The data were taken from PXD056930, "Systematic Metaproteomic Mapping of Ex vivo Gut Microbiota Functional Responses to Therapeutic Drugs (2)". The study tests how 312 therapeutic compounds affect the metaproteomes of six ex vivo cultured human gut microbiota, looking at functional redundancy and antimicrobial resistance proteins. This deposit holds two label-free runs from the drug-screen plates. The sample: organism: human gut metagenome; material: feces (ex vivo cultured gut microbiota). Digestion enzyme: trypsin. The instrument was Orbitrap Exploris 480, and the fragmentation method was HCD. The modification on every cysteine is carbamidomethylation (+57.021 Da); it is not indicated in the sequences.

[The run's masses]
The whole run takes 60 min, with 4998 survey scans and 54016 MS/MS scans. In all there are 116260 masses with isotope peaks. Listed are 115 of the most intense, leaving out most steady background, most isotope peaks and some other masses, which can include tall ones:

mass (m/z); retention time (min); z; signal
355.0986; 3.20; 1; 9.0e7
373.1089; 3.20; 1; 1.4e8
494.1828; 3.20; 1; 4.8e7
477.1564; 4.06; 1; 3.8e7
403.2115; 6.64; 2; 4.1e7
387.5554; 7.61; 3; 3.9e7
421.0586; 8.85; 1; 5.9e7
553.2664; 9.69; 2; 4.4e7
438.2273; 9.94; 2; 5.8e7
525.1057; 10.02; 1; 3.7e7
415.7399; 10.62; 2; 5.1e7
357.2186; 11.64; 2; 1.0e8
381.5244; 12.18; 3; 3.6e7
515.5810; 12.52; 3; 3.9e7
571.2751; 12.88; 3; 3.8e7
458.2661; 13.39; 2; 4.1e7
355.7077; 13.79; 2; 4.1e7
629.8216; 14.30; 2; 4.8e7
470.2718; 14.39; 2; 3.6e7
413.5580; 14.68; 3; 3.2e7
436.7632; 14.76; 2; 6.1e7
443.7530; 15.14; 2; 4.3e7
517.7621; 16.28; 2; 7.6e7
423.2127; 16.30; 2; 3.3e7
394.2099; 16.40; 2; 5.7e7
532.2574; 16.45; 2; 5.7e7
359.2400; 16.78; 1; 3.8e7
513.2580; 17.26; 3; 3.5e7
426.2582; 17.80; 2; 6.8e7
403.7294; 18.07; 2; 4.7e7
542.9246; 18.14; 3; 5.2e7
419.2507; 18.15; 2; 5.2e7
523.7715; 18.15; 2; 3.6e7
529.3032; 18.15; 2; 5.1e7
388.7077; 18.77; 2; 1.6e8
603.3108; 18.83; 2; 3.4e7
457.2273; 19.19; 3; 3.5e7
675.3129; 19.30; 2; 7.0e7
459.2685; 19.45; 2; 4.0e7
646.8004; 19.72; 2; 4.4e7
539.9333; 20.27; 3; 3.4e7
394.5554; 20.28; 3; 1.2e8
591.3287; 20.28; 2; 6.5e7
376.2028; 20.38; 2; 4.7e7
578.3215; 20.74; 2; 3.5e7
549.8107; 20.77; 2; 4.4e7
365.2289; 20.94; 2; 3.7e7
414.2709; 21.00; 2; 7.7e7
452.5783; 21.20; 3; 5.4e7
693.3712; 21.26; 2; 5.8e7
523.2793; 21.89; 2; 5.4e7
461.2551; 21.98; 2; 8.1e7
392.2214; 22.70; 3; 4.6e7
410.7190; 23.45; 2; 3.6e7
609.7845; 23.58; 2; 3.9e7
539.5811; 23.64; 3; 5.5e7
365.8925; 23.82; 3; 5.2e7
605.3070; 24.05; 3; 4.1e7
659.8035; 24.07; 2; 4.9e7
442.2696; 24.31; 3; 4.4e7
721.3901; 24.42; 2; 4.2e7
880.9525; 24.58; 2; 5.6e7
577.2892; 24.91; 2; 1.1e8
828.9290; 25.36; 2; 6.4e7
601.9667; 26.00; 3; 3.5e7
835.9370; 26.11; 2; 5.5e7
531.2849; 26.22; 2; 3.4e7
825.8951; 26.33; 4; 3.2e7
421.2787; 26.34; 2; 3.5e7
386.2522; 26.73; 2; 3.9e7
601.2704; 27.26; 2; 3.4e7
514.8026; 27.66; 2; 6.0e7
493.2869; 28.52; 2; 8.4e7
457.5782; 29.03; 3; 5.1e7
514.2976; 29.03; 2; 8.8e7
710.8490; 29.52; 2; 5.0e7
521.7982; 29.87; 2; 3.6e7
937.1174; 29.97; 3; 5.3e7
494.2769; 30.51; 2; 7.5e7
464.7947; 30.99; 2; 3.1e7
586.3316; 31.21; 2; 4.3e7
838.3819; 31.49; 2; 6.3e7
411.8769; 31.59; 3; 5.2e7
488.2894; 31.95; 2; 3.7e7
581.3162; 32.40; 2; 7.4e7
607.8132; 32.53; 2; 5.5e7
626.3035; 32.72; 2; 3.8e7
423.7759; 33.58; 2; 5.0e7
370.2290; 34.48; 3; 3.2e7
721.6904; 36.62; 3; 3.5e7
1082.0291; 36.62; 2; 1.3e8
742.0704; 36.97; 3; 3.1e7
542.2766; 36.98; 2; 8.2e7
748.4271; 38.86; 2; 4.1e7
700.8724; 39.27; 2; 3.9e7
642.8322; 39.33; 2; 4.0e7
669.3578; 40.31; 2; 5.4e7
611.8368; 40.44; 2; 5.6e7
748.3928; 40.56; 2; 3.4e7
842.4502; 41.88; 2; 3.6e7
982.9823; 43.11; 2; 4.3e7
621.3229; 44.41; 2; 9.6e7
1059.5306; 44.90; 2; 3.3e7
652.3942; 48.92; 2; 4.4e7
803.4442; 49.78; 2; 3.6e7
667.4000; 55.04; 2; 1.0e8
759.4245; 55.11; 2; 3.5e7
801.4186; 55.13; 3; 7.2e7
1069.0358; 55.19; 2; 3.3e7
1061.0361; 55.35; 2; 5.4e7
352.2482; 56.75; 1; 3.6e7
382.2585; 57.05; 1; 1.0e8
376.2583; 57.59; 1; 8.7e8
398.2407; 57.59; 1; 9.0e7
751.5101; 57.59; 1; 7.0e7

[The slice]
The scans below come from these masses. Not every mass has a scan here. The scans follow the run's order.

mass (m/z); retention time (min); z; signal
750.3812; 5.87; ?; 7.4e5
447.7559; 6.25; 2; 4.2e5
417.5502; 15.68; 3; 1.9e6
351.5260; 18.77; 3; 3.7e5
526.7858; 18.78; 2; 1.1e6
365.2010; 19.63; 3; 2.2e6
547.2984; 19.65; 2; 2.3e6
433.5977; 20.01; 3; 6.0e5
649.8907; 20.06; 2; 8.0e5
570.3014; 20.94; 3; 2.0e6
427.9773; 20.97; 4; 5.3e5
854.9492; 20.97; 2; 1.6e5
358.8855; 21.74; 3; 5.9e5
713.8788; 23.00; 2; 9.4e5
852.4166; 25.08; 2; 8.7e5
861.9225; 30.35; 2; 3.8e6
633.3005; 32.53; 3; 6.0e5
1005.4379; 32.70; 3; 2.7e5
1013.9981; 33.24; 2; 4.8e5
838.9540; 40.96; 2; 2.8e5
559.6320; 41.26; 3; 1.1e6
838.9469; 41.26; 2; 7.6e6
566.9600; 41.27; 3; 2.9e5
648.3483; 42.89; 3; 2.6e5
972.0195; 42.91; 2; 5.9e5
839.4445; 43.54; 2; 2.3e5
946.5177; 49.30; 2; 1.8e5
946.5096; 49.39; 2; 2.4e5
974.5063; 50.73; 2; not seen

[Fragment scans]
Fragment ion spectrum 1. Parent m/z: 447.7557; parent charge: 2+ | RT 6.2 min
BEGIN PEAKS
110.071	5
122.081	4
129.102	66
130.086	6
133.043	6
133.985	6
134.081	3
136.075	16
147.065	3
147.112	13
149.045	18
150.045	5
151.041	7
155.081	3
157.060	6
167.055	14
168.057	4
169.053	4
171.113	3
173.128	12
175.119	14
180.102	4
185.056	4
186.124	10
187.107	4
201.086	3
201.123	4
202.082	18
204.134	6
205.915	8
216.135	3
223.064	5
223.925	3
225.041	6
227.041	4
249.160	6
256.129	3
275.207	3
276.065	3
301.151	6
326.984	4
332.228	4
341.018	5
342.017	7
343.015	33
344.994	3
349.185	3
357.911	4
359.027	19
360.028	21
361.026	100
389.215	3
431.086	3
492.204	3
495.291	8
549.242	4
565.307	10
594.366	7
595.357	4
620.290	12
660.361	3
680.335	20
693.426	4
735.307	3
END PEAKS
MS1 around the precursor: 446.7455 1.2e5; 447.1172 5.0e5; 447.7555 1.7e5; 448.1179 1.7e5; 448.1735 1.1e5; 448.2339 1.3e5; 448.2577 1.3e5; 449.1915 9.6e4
Possible peptides:
1. SNVVYGKK - 0.90
Assigned peaks: 129.10 y1-H2O, 130.09 y1-NH3, 136.08 imm Y, 147.11 y1, 185.06 b2-NH3, 202.08 b2, 275.21 y2, 301.15 b3, 332.23 y3, 495.29 y4, 594.37 y5, 693.43 y6

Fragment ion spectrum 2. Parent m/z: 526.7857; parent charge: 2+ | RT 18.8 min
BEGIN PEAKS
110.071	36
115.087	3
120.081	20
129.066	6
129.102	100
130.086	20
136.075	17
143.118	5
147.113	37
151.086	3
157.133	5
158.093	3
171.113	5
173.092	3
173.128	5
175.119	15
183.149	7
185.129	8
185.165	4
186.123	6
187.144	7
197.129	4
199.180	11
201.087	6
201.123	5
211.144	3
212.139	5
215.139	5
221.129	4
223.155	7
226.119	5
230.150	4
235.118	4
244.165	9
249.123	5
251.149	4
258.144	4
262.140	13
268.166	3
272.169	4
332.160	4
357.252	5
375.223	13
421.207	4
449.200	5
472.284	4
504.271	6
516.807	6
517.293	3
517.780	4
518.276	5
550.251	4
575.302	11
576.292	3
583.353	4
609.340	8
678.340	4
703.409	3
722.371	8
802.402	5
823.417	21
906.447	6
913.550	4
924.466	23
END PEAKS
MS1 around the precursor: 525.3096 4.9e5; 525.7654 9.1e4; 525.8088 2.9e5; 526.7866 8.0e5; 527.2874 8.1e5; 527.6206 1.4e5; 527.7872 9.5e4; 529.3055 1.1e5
Possible peptides:
1. KTTFAELDK - 0.99
Assigned peaks: 120.08 imm F, 129.10 y1-H2O, 130.09 y1-NH3, 147.11 y1, 212.14 b2-H2O, 230.15 b2, 262.14 y2, 375.22 y3, 421.21 internal-TTFA, 449.20 internal-TFAE, 504.27 y4, 517.78 prec-H2O 2+, 518.28 prec-NH3 2+, 575.30 y5, 678.34 b6, 722.37 y6, 823.42 y7, 906.45 b8, 924.47 y8

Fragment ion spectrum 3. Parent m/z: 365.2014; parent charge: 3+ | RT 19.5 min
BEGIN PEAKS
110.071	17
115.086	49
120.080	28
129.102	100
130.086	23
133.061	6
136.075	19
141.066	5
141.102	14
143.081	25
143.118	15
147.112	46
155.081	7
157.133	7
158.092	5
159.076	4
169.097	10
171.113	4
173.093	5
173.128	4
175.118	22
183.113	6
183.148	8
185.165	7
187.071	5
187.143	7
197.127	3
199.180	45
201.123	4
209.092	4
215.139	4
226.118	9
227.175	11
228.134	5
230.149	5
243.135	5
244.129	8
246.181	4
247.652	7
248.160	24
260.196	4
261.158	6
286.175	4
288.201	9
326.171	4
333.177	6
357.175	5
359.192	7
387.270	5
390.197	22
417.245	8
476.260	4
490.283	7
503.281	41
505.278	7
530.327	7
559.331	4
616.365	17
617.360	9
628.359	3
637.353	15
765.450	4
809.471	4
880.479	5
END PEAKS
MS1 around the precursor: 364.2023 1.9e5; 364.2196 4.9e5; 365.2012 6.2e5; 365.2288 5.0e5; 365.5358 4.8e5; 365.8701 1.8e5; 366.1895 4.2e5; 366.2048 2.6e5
Possible peptides:
1. AAADKFLETK - 0.99
Assigned peaks: 115.09 a2, 120.08 imm F, 129.10 y1-H2O, 130.09 y1-NH3, 143.08 b2, 147.11 y1, 230.15 y2-H2O, 248.16 y2, 359.19 y3-H2O, 476.26 y8 2+, 490.28 y4, 637.35 y5, 765.45 y6, 880.48 y7

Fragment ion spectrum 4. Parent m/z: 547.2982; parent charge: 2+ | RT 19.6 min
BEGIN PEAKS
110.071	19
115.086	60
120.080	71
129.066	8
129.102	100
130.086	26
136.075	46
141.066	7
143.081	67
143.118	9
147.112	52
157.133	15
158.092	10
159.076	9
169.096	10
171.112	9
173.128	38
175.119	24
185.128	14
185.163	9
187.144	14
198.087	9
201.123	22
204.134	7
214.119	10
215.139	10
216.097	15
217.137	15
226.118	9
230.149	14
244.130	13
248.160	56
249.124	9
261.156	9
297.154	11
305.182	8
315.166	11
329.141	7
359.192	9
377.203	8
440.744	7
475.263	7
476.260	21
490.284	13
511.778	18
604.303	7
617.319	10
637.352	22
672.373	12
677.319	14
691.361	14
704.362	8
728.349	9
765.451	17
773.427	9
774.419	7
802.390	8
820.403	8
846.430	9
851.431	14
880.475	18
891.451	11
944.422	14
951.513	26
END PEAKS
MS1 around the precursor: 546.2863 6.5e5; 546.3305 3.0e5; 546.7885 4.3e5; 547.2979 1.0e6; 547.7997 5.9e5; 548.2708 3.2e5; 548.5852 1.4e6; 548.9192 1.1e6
The same neutral mass as scan 3, in a different charge state and at about the same time. Shared peaks include scan 3's b2, y1, y2, y4, y5, y6, y7 and y8 2+.
Possible peptides:
1. AAADKFLETK - 0.99
Assigned peaks: 115.09 a2, 120.08 imm F, 129.10 y1-H2O, 130.09 y1-NH3, 143.08 b2, 147.11 y1, 214.12 b3, 230.15 y2-H2O, 244.13 internal-DK, 248.16 y2, 315.17 internal-ADK, 329.14 b4, 359.19 y3-H2O, 377.20 y3, 440.74 y7 2+, 476.26 y8 2+, 490.28 y4, 511.78 y9 2+, 604.30 b6, 637.35 y5, 765.45 y6, 846.43 b8, 880.48 y7, 951.51 y8

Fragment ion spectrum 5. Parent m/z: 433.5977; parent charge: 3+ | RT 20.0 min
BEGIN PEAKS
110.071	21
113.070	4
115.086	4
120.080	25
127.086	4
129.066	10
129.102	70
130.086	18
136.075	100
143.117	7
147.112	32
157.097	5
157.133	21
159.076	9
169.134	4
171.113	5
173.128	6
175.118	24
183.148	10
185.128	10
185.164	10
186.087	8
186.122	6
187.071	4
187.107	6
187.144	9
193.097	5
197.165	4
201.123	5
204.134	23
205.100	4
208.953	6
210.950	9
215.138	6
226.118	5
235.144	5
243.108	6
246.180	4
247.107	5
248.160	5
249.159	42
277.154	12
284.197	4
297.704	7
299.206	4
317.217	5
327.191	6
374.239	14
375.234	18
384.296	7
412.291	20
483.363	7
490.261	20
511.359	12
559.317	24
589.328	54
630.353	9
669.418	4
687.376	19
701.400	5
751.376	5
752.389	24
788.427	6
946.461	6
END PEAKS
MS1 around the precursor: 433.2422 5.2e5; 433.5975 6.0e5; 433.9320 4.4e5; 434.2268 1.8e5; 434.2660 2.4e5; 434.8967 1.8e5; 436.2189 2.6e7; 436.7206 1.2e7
Possible peptides:
1. KVALVTGAGQGIGK - 0.99
Assigned peaks: 129.10 y1-H2O, 130.09 y1-NH3, 147.11 y1, 186.09 internal-GAG, 186.12 y2-H2O, 187.11 y2-NH3, 204.13 y2, 243.11 internal-GQG, 284.20 internal-VAL, 297.70 b6-H2O 2+, 299.21 b3, 317.22 y3, 374.24 y4, 384.30 a4, 412.29 b4, 483.36 a5, 511.36 b5, 559.32 y6, 630.35 y7, 687.38 y8, 788.43 y9

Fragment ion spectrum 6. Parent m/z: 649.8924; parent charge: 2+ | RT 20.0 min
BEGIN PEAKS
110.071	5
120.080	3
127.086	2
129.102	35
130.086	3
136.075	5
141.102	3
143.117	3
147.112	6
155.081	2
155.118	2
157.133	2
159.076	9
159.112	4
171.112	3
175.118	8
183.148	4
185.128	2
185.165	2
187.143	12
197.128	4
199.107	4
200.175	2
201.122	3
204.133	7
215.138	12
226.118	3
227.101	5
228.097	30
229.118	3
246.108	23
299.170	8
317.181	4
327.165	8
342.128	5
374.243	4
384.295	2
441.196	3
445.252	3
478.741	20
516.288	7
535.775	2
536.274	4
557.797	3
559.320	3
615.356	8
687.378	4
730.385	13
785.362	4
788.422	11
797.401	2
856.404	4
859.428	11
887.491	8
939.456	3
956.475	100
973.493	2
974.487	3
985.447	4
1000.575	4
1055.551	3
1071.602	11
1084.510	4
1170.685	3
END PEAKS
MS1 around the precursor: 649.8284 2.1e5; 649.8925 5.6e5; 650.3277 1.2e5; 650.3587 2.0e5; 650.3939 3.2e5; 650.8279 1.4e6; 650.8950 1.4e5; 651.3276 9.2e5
The same neutral mass as scan 5, in a different charge state and at about the same time. The peaks in common include scan 5's y1, y2, y4, y6, y8 and y9.
Possible peptides:
1. KVALVTGAGQGIGK - 0.90
Assigned peaks: 129.10 y1-H2O, 130.09 y1-NH3, 147.11 y1, 200.18 a2, 204.13 y2, 374.24 y4, 559.32 y6, 687.38 y8, 788.42 y9, 887.49 y10, 1000.58 y11, 1071.60 y12, 1170.69 y13

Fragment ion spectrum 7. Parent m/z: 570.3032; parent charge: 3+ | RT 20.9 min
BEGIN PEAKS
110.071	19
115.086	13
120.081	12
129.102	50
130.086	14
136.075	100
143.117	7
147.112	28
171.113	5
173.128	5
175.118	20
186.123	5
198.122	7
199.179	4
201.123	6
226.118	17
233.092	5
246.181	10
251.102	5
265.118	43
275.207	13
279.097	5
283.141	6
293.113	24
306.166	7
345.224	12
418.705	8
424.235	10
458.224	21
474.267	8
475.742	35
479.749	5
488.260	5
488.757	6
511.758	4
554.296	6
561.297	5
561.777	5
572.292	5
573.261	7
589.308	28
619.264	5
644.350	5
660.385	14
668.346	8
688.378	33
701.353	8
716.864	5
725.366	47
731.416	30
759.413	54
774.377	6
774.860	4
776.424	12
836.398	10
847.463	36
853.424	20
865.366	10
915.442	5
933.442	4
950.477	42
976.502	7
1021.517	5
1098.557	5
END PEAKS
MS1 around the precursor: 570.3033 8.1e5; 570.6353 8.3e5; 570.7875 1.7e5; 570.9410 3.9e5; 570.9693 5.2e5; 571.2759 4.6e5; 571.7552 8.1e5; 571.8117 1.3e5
Possible peptides:
1. RPSFTVAPQGGHEGIR - 0.99
Assigned peaks: 110.07 imm H, 120.08 imm F, 175.12 y1, 283.14 internal-PQG, 306.17 y5 2+, 345.22 y3, 418.71 y8-NH3 2+, 474.27 y4, 475.74 y9 2+, 488.26 b4, 589.31 b5, 660.39 a6, 668.35 y6, 688.38 b6, 725.37 y7, 731.42 a7, 759.41 b7, 836.40 y8-NH3, 853.42 y8, 933.44 y9-NH3, 950.48 y9, 1021.52 y10, 1098.56 b11

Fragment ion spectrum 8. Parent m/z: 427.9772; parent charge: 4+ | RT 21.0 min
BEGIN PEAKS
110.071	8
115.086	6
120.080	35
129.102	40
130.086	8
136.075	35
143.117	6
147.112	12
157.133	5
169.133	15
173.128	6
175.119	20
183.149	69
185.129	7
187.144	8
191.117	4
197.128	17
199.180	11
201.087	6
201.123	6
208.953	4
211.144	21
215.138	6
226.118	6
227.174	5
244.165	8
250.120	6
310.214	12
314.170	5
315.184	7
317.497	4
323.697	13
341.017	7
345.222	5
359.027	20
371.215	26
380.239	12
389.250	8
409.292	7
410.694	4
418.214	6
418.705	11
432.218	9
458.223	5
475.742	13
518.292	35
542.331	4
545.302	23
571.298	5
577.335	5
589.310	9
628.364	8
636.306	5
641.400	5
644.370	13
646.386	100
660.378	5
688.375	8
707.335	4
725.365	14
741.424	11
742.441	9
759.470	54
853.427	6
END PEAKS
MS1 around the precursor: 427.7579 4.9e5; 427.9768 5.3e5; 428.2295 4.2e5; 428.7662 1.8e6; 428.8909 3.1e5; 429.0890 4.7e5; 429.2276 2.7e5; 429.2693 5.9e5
The same neutral mass as scan 7, at another charge and at about the same time. Shared peaks include scan 7's b5, b6, y1, y3, y7, y8 and y9 2+.
Possible peptides:
1. RPSFTVAPQGGHEGIR - 0.90
Assigned peaks: 110.07 imm H, 120.08 imm F, 175.12 y1, 317.50 y9 3+, 345.22 y3, 418.21 y8-H2O 2+, 418.71 y8-NH3 2+, 475.74 y9 2+, 571.30 b5-H2O, 589.31 b5, 660.38 a6, 688.38 b6, 725.37 y7, 853.43 y8

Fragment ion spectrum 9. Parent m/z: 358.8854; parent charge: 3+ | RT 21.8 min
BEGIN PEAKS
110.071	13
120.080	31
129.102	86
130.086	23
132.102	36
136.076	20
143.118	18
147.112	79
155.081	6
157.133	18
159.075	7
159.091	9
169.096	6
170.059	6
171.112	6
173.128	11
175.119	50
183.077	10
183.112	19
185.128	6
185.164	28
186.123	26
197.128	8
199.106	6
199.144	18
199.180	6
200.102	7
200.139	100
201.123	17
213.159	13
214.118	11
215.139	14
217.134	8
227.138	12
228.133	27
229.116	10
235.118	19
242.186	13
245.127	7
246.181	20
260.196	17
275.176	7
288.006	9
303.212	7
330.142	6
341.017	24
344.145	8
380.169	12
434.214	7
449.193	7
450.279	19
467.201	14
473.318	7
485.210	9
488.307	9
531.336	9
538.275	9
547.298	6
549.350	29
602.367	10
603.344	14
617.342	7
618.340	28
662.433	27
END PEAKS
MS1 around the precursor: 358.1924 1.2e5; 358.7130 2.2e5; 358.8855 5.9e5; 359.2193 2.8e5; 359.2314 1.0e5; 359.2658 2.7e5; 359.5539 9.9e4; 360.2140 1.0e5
Possible peptides:
1. AQNVIVFKR - 0.99
Assigned peaks: 120.08 imm F, 175.12 y1, 183.08 b2-NH3, 200.10 b2, 217.13 y3-NH3 2+, 275.18 y4 2+, 303.21 y2, 450.28 y3, 531.34 y4-H2O, 549.35 y4, 662.43 y5

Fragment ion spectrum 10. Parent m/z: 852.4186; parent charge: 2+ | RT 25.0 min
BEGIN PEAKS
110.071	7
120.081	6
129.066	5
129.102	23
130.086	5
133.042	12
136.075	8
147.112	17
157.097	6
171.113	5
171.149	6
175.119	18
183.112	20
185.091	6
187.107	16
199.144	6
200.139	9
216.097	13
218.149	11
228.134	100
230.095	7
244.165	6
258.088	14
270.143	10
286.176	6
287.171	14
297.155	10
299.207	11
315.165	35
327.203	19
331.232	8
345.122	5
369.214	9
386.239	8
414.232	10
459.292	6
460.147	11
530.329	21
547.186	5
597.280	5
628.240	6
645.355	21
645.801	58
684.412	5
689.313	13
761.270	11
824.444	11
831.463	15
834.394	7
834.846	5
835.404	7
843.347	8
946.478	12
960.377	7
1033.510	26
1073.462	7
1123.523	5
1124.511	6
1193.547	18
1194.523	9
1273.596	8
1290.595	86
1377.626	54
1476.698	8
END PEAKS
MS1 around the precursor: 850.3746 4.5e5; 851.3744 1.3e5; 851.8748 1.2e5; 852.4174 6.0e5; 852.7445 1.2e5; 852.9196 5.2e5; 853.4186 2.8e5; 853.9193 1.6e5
Possible peptides:
1. GAVVSPCSDSVDAQLAK - 0.99
Assigned peaks: 129.07 b2, 129.10 y1-H2O, 130.09 y1-NH3, 133.04 imm C(cam), 147.11 y1, 157.10 internal-SP-CO, 171.11 internal-AV, 171.15 internal-VV-CO, 185.09 internal-SP, 187.11 internal-VS, 199.14 internal-VV, 200.14 a3, 218.15 y2, 228.13 b3, 230.10 internal-PC-CO, 258.09 internal-PC, 286.18 internal-VVS, 299.21 a4, 327.20 b4, 331.23 y3, 345.12 internal-SPC, 386.24 a5, 414.23 b5, 459.29 y4, 460.15 internal-PCSD, 530.33 y5, 597.28 y11 2+, 645.36 y6, 645.80 y12 2+, 689.31 y13 2+, 831.46 y8, 946.48 y9, 1033.51 y10, 1193.55 y11, 1290.60 y12, 1377.63 y13, 1476.70 y14

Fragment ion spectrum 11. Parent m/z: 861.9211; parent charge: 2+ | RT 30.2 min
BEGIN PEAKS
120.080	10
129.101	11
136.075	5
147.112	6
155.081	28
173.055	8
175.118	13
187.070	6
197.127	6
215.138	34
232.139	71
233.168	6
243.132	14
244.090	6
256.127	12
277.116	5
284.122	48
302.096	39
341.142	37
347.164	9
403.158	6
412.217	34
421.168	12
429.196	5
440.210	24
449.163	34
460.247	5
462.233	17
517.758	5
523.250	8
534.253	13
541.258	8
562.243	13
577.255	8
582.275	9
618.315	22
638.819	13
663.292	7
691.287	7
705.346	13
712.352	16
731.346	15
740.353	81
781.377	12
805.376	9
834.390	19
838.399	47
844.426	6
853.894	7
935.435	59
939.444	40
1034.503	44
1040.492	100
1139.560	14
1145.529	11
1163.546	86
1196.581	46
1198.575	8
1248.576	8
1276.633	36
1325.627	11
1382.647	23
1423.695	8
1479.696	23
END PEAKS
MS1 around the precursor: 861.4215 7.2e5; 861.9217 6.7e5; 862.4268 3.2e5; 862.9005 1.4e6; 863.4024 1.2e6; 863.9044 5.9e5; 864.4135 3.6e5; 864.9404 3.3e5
Possible peptides:
1. ELPGEGVTTGYGTIDGR as its M+1 isotope - 0.99
Assigned peaks: 136.08 imm Y, 155.08 internal-PG, 173.06 internal-DG, 175.12 y1, 187.07 internal-GE, 215.14 a2, 232.14 y2, 243.13 b2, 244.09 internal-GEG, 284.12 internal-PGE, 341.14 internal-PGEG, 347.16 y3, 440.21 internal-PGEGV, 460.25 y4, 541.26 internal-PGEGVT, 618.32 y6, 731.35 y15-H2O 2+, 740.35 y15 2+, 781.38 y7, 838.40 y8, 939.44 y9, 1040.49 y10, 1139.56 y11, 1196.58 y12, 1325.63 y13, 1382.65 y14, 1479.70 y15

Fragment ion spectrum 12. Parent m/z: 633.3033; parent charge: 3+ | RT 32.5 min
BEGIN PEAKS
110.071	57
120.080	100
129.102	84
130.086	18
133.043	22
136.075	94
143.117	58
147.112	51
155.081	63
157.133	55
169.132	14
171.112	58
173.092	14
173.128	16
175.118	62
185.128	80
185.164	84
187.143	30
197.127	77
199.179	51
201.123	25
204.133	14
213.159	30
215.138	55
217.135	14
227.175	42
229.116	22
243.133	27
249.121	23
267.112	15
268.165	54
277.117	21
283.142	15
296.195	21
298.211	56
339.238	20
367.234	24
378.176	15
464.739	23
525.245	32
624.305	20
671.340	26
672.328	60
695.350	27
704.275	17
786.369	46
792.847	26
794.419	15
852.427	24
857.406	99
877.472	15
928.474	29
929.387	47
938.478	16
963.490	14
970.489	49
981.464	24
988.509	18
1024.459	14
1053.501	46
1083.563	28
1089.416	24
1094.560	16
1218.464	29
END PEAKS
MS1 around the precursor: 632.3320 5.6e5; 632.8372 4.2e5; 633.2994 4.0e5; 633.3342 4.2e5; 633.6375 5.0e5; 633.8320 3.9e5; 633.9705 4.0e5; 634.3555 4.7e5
Possible peptides:
1. LTVPGLVECPQCHEMK - 0.90
Assigned peaks: 110.07 imm H, 129.10 y1-H2O, 130.09 y1-NH3, 133.04 imm C(cam), 147.11 y1, 187.14 a2, 197.13 b2-H2O, 215.14 b2, 296.20 b3-H2O, 704.28 y5, 792.85 y13 2+, 929.39 y7, 1089.42 y8, 1218.46 y9
Probable co-eluting peptide: VLDGSVAVFCAK (2+, m/z 633.33): 213.16 b2, 378.18 y3, 525.25 y4, 695.35 y6, 794.42 y7, 1053.50 y10

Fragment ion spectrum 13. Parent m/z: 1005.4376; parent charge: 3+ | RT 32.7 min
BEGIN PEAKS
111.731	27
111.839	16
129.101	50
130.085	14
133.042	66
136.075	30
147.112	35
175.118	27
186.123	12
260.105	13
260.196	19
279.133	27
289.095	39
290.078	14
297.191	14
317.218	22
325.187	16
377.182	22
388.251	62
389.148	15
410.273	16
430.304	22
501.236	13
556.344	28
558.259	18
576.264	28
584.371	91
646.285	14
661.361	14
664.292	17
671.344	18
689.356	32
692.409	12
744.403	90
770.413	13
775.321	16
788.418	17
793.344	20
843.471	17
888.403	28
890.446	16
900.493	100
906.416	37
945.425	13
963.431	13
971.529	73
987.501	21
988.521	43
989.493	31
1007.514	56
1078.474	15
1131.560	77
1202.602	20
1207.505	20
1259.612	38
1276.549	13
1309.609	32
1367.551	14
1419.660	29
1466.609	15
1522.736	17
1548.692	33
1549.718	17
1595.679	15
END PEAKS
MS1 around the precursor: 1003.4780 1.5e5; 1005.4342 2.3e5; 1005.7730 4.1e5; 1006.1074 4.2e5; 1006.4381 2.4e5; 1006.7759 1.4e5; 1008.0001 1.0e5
Possible peptides:
1. EADGKYEIGDECVECGACAGVCPVGAIK - 0.99
Assigned peaks: 129.10 y1-H2O, 130.09 y1-NH3, 133.04 imm C(cam), 136.08 imm Y, 147.11 y1, 186.12 internal-GK, 260.11 internal-CV, 260.20 y2, 289.10 internal-CGA, 290.08 internal-EC, 325.19 internal-PVGA, 388.25 y4, 389.15 internal-ECV, 501.24 b5, 584.37 y6, 646.29 b6-H2O, 664.29 b6, 744.40 y7, 775.32 b7-H2O, 793.34 b7, 843.47 y8, 888.40 b8-H2O, 900.49 y9, 906.42 b8, 945.43 b9-H2O, 963.43 b9, 971.53 y10, 1078.47 b10, 1131.56 y11, 1202.60 y12, 1207.51 b11, 1259.61 y13, 1367.55 b12, 1419.66 y14, 1466.61 b13, 1548.69 y15, 1595.68 b14

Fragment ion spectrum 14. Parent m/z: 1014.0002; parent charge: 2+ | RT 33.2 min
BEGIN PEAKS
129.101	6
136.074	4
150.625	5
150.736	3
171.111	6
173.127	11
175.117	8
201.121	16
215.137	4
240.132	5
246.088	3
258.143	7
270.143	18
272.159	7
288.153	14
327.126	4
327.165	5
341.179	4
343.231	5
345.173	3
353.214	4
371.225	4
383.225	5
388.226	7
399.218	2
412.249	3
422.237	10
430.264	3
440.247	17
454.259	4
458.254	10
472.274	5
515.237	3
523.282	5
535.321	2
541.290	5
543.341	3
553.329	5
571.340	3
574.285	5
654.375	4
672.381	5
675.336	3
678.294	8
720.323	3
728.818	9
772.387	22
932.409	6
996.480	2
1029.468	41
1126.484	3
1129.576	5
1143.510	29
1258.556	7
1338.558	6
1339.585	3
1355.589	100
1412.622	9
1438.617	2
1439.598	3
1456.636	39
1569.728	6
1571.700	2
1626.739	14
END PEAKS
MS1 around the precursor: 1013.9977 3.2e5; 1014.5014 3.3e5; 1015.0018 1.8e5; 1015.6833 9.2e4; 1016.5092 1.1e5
Possible peptides:
1. SLSLGITPDNPCPTGEVNR - 0.99
Assigned peaks: 171.11 internal-LG, 173.13 a2, 175.12 y1, 201.12 b2, 215.14 internal-IT, 240.13 internal-SLG-H2O, 258.14 internal-SLG, 270.14 b3-H2O, 272.16 internal-GIT, 288.15 b3, 327.13 internal-PDN, 371.23 internal-LSLG, 383.23 b4-H2O, 388.23 y3, 430.26 a5, 440.25 b5-H2O, 458.25 b5, 515.24 y9 2+, 543.34 a6, 553.33 b6-H2O, 571.34 b6, 574.29 y5, 654.38 b7-H2O, 672.38 b7, 675.34 y6, 678.29 y12 2+, 728.82 y13 2+, 772.39 y7, 932.41 y8, 1029.47 y9, 1126.48 y10-NH3, 1143.51 y10, 1338.56 y12-NH3, 1355.59 y12, 1438.62 y13-H2O, 1439.60 y13-NH3, 1456.64 y13, 1569.73 y14, 1626.74 y15

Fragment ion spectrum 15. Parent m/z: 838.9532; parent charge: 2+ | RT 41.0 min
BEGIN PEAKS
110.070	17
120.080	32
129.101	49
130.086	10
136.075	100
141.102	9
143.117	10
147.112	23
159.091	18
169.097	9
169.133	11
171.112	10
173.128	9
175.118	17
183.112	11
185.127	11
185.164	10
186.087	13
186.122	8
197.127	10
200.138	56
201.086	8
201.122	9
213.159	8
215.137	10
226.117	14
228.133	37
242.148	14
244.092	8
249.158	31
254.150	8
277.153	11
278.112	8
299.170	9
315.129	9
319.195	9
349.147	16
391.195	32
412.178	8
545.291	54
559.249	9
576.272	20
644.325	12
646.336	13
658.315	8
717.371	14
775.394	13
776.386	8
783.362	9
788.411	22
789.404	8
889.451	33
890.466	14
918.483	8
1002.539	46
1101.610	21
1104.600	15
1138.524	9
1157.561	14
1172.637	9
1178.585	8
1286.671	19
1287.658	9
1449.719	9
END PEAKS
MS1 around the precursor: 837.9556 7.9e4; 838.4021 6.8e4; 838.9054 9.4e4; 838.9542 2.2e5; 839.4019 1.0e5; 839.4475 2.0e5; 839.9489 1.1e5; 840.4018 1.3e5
Possible peptides:
1. NLYNAVLTAATPETAK - 0.90
Assigned peaks: 129.10 y1-H2O, 130.09 y1-NH3, 136.08 imm Y, 143.12 internal-AV-CO, 147.11 y1, 171.11 internal-AV, 185.16 internal-VL-CO, 186.09 internal-NA, 197.13 internal-LT-H2O, 200.14 a2, 201.12 y2-NH3, 213.16 internal-VL, 215.14 internal-LT, 228.13 b2, 249.16 internal-LY-CO, 277.15 internal-LY, 278.11 internal-YN, 319.20 y3, 349.15 internal-YNA, 391.20 b3, 545.29 y5, 559.25 b5-NH3, 576.27 b5, 646.34 y6, 658.32 b6-NH3, 717.37 y7, 788.41 y8, 889.45 y9, 1002.54 y10, 1101.61 y11, 1172.64 y12, 1286.67 y13

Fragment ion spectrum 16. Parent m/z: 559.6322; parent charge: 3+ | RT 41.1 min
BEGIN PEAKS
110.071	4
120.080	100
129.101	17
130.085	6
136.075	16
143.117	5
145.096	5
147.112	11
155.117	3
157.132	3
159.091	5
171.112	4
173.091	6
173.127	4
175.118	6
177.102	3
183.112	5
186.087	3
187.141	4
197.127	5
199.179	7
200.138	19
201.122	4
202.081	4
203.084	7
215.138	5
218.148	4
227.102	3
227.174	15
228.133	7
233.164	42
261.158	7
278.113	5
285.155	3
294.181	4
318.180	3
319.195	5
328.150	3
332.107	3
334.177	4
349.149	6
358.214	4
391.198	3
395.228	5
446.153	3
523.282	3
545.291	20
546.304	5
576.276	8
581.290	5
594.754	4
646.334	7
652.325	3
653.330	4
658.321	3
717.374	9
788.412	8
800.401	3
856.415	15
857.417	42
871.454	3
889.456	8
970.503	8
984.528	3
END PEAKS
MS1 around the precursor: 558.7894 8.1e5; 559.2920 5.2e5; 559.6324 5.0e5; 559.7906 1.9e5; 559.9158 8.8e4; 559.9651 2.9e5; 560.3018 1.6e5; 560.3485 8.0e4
Same neutral mass as scan 15, at another charge and at about the same time. Shared peaks include scan 15's b5, y1, y3, y5, y6, y7, y8 and y9.
Possible peptides:
1. NLYNAVLTAATPETAK - 0.99
Assigned peaks: 129.10 y1-H2O, 130.09 y1-NH3, 136.08 imm Y, 147.11 y1, 200.14 a2, 201.12 y2-NH3, 218.15 y2, 228.13 b2, 285.16 internal-NAV, 319.20 y3, 328.15 internal-TPE, 349.15 internal-YNA, 391.20 b3, 545.29 y5, 576.28 b5, 646.33 y6, 658.32 b6-NH3, 717.37 y7, 788.41 y8, 871.45 b8-H2O, 889.46 y9, 984.53 y10-H2O
Probable co-eluting peptide: FLGFEQTFK (2+, m/z 558.79): 261.16 b2, 294.18 y2, 318.18 b3, 395.23 y3, 523.28 y4, 652.33 y5, 856.42 y7

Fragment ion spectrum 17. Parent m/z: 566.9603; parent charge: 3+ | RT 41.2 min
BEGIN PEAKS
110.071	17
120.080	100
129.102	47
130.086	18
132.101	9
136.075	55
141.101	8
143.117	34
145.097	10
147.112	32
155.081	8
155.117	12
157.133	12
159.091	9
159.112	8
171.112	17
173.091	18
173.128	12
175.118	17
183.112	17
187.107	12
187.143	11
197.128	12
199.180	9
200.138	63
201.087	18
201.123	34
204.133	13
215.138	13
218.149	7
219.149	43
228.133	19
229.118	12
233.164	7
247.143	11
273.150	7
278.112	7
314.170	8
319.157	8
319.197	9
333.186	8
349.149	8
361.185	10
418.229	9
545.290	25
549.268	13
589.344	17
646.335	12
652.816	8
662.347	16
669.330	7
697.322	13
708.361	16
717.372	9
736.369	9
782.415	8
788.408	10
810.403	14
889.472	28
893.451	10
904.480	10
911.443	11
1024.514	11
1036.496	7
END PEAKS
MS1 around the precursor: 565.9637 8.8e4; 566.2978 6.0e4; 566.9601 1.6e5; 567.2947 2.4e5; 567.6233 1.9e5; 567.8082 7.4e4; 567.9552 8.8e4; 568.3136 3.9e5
Possible peptides: no confident match

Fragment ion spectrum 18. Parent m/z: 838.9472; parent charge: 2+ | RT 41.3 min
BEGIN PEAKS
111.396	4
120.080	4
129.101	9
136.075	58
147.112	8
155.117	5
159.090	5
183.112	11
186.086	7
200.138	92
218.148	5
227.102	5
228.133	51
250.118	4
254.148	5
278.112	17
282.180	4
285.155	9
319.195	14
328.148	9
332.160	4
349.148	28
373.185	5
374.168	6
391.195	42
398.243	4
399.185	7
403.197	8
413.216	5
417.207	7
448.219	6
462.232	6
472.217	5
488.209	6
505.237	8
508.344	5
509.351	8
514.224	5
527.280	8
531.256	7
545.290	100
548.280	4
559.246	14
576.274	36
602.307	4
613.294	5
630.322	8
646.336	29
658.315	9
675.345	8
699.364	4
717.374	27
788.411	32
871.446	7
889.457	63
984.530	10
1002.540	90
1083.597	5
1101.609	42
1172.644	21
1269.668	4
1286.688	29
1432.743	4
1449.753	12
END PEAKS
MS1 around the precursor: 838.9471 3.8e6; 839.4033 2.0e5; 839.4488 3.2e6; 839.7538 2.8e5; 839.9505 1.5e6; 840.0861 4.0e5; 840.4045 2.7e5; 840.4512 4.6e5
Same neutral mass as scan 16, in a different charge state and at about the same time. The peaks in common include that scan's y1, y2, y3, y5, y6, y7, y8 and y9.
Possible peptides:
1. NLYNAVLTAATPETAK - 0.99
Assigned peaks: 129.10 y1-H2O, 136.08 imm Y, 147.11 y1, 186.09 internal-NA, 200.14 a2, 218.15 y2, 227.10 internal-PE, 228.13 b2, 250.12 internal-YN-CO, 278.11 internal-YN, 285.16 internal-NAV, 319.20 y3, 328.15 internal-TPE, 349.15 internal-YNA, 373.19 b3-H2O, 374.17 b3-NH3, 391.20 b3, 399.19 internal-ATPE, 448.22 internal-YNAV, 462.23 internal-LYNA, 488.21 b4-NH3, 505.24 b4, 527.28 y5-H2O, 545.29 y5, 548.28 a5, 559.25 b5-NH3, 576.27 b5, 646.34 y6, 658.32 b6-NH3, 675.35 b6, 699.36 y7-H2O, 717.37 y7, 788.41 y8, 871.45 y9-H2O, 889.46 y9, 984.53 y10-H2O, 1002.54 y10, 1083.60 y11-H2O, 1101.61 y11, 1172.64 y12, 1269.67 y13-NH3, 1286.69 y13, 1449.75 y14

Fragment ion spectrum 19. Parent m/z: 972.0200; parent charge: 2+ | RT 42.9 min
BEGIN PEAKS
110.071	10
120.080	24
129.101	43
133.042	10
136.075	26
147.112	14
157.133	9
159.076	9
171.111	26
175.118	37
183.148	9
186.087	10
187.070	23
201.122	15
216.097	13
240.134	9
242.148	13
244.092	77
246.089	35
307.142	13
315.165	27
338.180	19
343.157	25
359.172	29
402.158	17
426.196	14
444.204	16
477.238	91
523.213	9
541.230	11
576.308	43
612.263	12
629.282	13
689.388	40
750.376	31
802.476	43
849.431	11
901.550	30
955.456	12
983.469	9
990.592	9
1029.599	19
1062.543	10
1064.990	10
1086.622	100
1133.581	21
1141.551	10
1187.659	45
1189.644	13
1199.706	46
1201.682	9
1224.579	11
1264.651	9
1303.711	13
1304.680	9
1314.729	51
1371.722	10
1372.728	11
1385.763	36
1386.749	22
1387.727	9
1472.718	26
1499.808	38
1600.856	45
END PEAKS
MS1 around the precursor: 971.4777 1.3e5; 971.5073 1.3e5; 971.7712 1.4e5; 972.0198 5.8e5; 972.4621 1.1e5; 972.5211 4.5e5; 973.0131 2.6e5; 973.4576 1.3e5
Possible peptides:
1. DAGVTNADLGQVLLVGGSTR - 0.90
Assigned peaks: 159.08 a2, 171.11 internal-LG, 175.12 y1, 186.09 internal-NA, 187.07 b2, 201.12 internal-VT, 216.10 a3, 244.09 b3, 315.17 a4, 343.16 b4, 402.16 internal-TNAD, 426.20 b5-H2O, 444.20 b5, 477.24 y5, 541.23 b6-NH3, 576.31 y6, 612.26 b7-NH3, 629.28 b7, 689.39 y7, 802.48 y8, 901.55 y9, 1029.60 y10, 1086.62 y11, 1141.55 b12, 1199.71 y12, 1314.73 y13, 1385.76 y14, 1499.81 y15, 1600.86 y16

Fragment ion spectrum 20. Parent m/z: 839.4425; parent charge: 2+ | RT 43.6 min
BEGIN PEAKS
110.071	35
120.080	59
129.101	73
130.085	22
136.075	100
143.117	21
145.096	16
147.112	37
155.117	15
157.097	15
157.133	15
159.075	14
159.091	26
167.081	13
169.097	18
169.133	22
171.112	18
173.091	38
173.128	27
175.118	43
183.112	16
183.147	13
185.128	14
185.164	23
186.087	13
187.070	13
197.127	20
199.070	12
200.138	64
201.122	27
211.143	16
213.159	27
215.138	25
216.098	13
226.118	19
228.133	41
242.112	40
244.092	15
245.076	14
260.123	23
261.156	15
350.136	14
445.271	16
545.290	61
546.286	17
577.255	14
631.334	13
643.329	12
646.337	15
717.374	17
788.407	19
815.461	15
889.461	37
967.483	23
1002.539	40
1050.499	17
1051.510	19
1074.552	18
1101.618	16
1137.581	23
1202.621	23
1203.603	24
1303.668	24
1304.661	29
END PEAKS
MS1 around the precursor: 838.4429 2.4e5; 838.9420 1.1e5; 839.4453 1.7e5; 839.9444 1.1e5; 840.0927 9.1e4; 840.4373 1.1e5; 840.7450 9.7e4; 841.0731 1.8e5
Compared with scan 15, this peptide measures about 0.98 Da heavier. Recurring here: that scan's y1, y5, y6, y7, y8, y9, y10 and y11. Shifted by that mass: scan 15's b5 to 577.26.
Possible peptides:
1. NLYN(+0.98)AVLTAATPETAK - 0.95
Assigned peaks: 129.10 y1-H2O, 130.09 y1-NH3, 136.08 imm Y, 147.11 y1, 200.14 a2, 201.12 y2-NH3, 228.13 b2, 545.29 y5, 577.26 b5, 646.34 y6, 717.37 y7, 788.41 y8, 889.46 y9, 1002.54 y10, 1101.62 y11

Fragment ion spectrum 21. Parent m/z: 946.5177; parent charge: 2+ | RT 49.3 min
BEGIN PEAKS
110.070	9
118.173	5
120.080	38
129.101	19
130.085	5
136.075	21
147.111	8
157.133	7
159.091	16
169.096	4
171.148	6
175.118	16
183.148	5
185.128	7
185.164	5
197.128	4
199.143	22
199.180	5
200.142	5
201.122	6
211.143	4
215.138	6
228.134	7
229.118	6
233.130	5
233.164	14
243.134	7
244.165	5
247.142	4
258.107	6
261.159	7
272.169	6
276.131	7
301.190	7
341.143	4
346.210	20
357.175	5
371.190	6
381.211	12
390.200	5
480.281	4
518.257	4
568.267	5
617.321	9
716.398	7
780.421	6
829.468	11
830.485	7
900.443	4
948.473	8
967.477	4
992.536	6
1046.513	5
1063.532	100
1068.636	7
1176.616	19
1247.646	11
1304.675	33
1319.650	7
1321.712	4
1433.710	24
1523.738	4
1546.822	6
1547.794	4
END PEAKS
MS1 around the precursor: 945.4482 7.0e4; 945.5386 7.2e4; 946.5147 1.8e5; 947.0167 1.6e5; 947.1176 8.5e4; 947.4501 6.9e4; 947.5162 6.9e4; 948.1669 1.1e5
Possible peptides:
1. VVFIEGALPGELVTYER - 0.90
Assigned peaks: 120.08 imm F, 136.08 imm Y, 157.13 internal-AL-CO, 171.15 a2, 175.12 y1, 183.15 internal-LP-CO, 185.13 internal-AL, 199.14 b2, 201.12 internal-VT, 211.14 internal-LP, 215.14 internal-IE-CO, 233.16 internal-FI-CO, 243.13 internal-IE, 247.14 internal-VF, 258.11 internal-EGA, 261.16 internal-FI, 346.21 b3, 371.19 internal-IEGA, 390.20 internal-FIE, 568.27 y4, 716.40 b7, 780.42 y6, 829.47 b8, 948.47 y8-H2O, 1046.51 y9-NH3, 1063.53 y9, 1176.62 y10, 1247.65 y11, 1304.68 y12, 1433.71 y13

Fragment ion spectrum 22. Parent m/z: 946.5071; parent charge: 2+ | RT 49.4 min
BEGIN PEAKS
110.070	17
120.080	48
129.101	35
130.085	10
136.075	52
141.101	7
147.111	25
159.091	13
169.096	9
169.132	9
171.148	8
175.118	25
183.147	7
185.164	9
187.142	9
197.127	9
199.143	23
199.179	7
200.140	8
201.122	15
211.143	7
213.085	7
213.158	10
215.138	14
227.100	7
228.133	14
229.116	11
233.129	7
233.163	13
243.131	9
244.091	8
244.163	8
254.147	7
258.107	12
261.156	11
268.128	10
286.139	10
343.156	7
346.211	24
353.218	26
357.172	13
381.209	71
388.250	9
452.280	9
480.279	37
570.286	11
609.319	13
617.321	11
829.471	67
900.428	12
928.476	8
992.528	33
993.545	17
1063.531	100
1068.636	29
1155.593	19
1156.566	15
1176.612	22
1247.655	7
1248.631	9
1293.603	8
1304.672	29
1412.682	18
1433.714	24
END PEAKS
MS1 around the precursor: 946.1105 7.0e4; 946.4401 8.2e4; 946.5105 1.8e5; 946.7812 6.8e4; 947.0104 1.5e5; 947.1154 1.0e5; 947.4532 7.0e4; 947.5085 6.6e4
The same precursor as scan 21 and at about the same time. Shared peaks include scan 21's b3, b8, y1, y9, y10, y11, y12 and y13.
Possible peptides:
1. VVFIEGALPGELVTYER - 0.99
Assigned peaks: 120.08 imm F, 136.08 imm Y, 171.15 a2, 175.12 y1, 199.14 b2, 258.11 internal-EGA, 346.21 b3, 829.47 b8, 1063.53 y9, 1176.61 y10, 1247.66 y11, 1304.67 y12, 1433.71 y13

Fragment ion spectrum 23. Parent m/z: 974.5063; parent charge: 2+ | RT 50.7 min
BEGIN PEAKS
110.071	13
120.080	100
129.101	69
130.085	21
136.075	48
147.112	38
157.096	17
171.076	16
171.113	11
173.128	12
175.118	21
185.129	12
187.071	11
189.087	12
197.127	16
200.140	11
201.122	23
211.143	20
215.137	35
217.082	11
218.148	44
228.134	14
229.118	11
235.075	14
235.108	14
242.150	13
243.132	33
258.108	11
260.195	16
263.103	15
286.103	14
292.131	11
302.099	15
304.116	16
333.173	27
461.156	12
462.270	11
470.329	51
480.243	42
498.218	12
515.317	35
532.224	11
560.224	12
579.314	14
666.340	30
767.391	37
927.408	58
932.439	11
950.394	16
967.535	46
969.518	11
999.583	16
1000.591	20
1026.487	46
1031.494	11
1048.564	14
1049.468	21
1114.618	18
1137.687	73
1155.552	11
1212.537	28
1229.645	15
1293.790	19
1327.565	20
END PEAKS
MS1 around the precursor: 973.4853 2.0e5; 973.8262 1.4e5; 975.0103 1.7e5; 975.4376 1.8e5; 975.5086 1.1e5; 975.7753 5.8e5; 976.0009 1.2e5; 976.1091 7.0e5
Possible peptides:
1. M(+15.99)SEQYGVPLLGELPLSAK - 0.60
Assigned peaks: 129.10 y1-H2O, 130.09 y1-NH3, 136.08 imm Y, 147.11 y1, 171.08 b2-CH4SO, 200.14 y2-H2O, 201.12 y2-NH3, 218.15 y2, 235.08 b2, 515.32 y5, 1137.69 y11, 1293.79 y13
Probable co-eluting peptide: GVLGYTEDDVVSTDFNGEVCTSVFDAK (3+, m/z 975.44): 157.10 b2, 333.17 y3, 480.24 y4, 579.31 y5, 666.34 y6, 767.39 y7, 1026.49 y9

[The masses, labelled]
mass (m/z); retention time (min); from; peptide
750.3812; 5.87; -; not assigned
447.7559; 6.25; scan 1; SNVVYGKK
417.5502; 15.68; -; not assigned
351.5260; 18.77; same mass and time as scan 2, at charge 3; KTTFAELDK
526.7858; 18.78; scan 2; KTTFAELDK
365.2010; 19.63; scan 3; AAADKFLETK
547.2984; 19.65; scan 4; AAADKFLETK
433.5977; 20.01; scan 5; KVALVTGAGQGIGK
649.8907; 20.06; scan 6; KVALVTGAGQGIGK
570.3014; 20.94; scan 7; RPSFTVAPQGGHEGIR
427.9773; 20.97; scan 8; RPSFTVAPQGGHEGIR
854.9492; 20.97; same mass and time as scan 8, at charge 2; RPSFTVAPQGGHEGIR
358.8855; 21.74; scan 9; AQNVIVFKR
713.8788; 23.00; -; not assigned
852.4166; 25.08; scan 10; GAVVSPCSDSVDAQLAK
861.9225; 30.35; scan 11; ELPGEGVTTGYGTIDGR as its M+1 isotope
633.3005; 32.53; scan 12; LTVPGLVECPQCHEMK
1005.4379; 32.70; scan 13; EADGKYEIGDECVECGACAGVCPVGAIK
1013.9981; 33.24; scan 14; SLSLGITPDNPCPTGEVNR
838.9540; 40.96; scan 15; NLYNAVLTAATPETAK
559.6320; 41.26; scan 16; NLYNAVLTAATPETAK
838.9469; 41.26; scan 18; NLYNAVLTAATPETAK
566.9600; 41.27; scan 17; not assigned
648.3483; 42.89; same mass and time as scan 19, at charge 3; DAGVTNADLGQVLLVGGSTR
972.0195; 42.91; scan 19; DAGVTNADLGQVLLVGGSTR
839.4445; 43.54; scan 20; NLYN(+0.98)AVLTAATPETAK
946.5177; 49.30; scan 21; VVFIEGALPGELVTYER
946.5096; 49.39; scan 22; VVFIEGALPGELVTYER
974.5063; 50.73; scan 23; M(+15.99)SEQYGVPLLGELPLSAK (uncertain)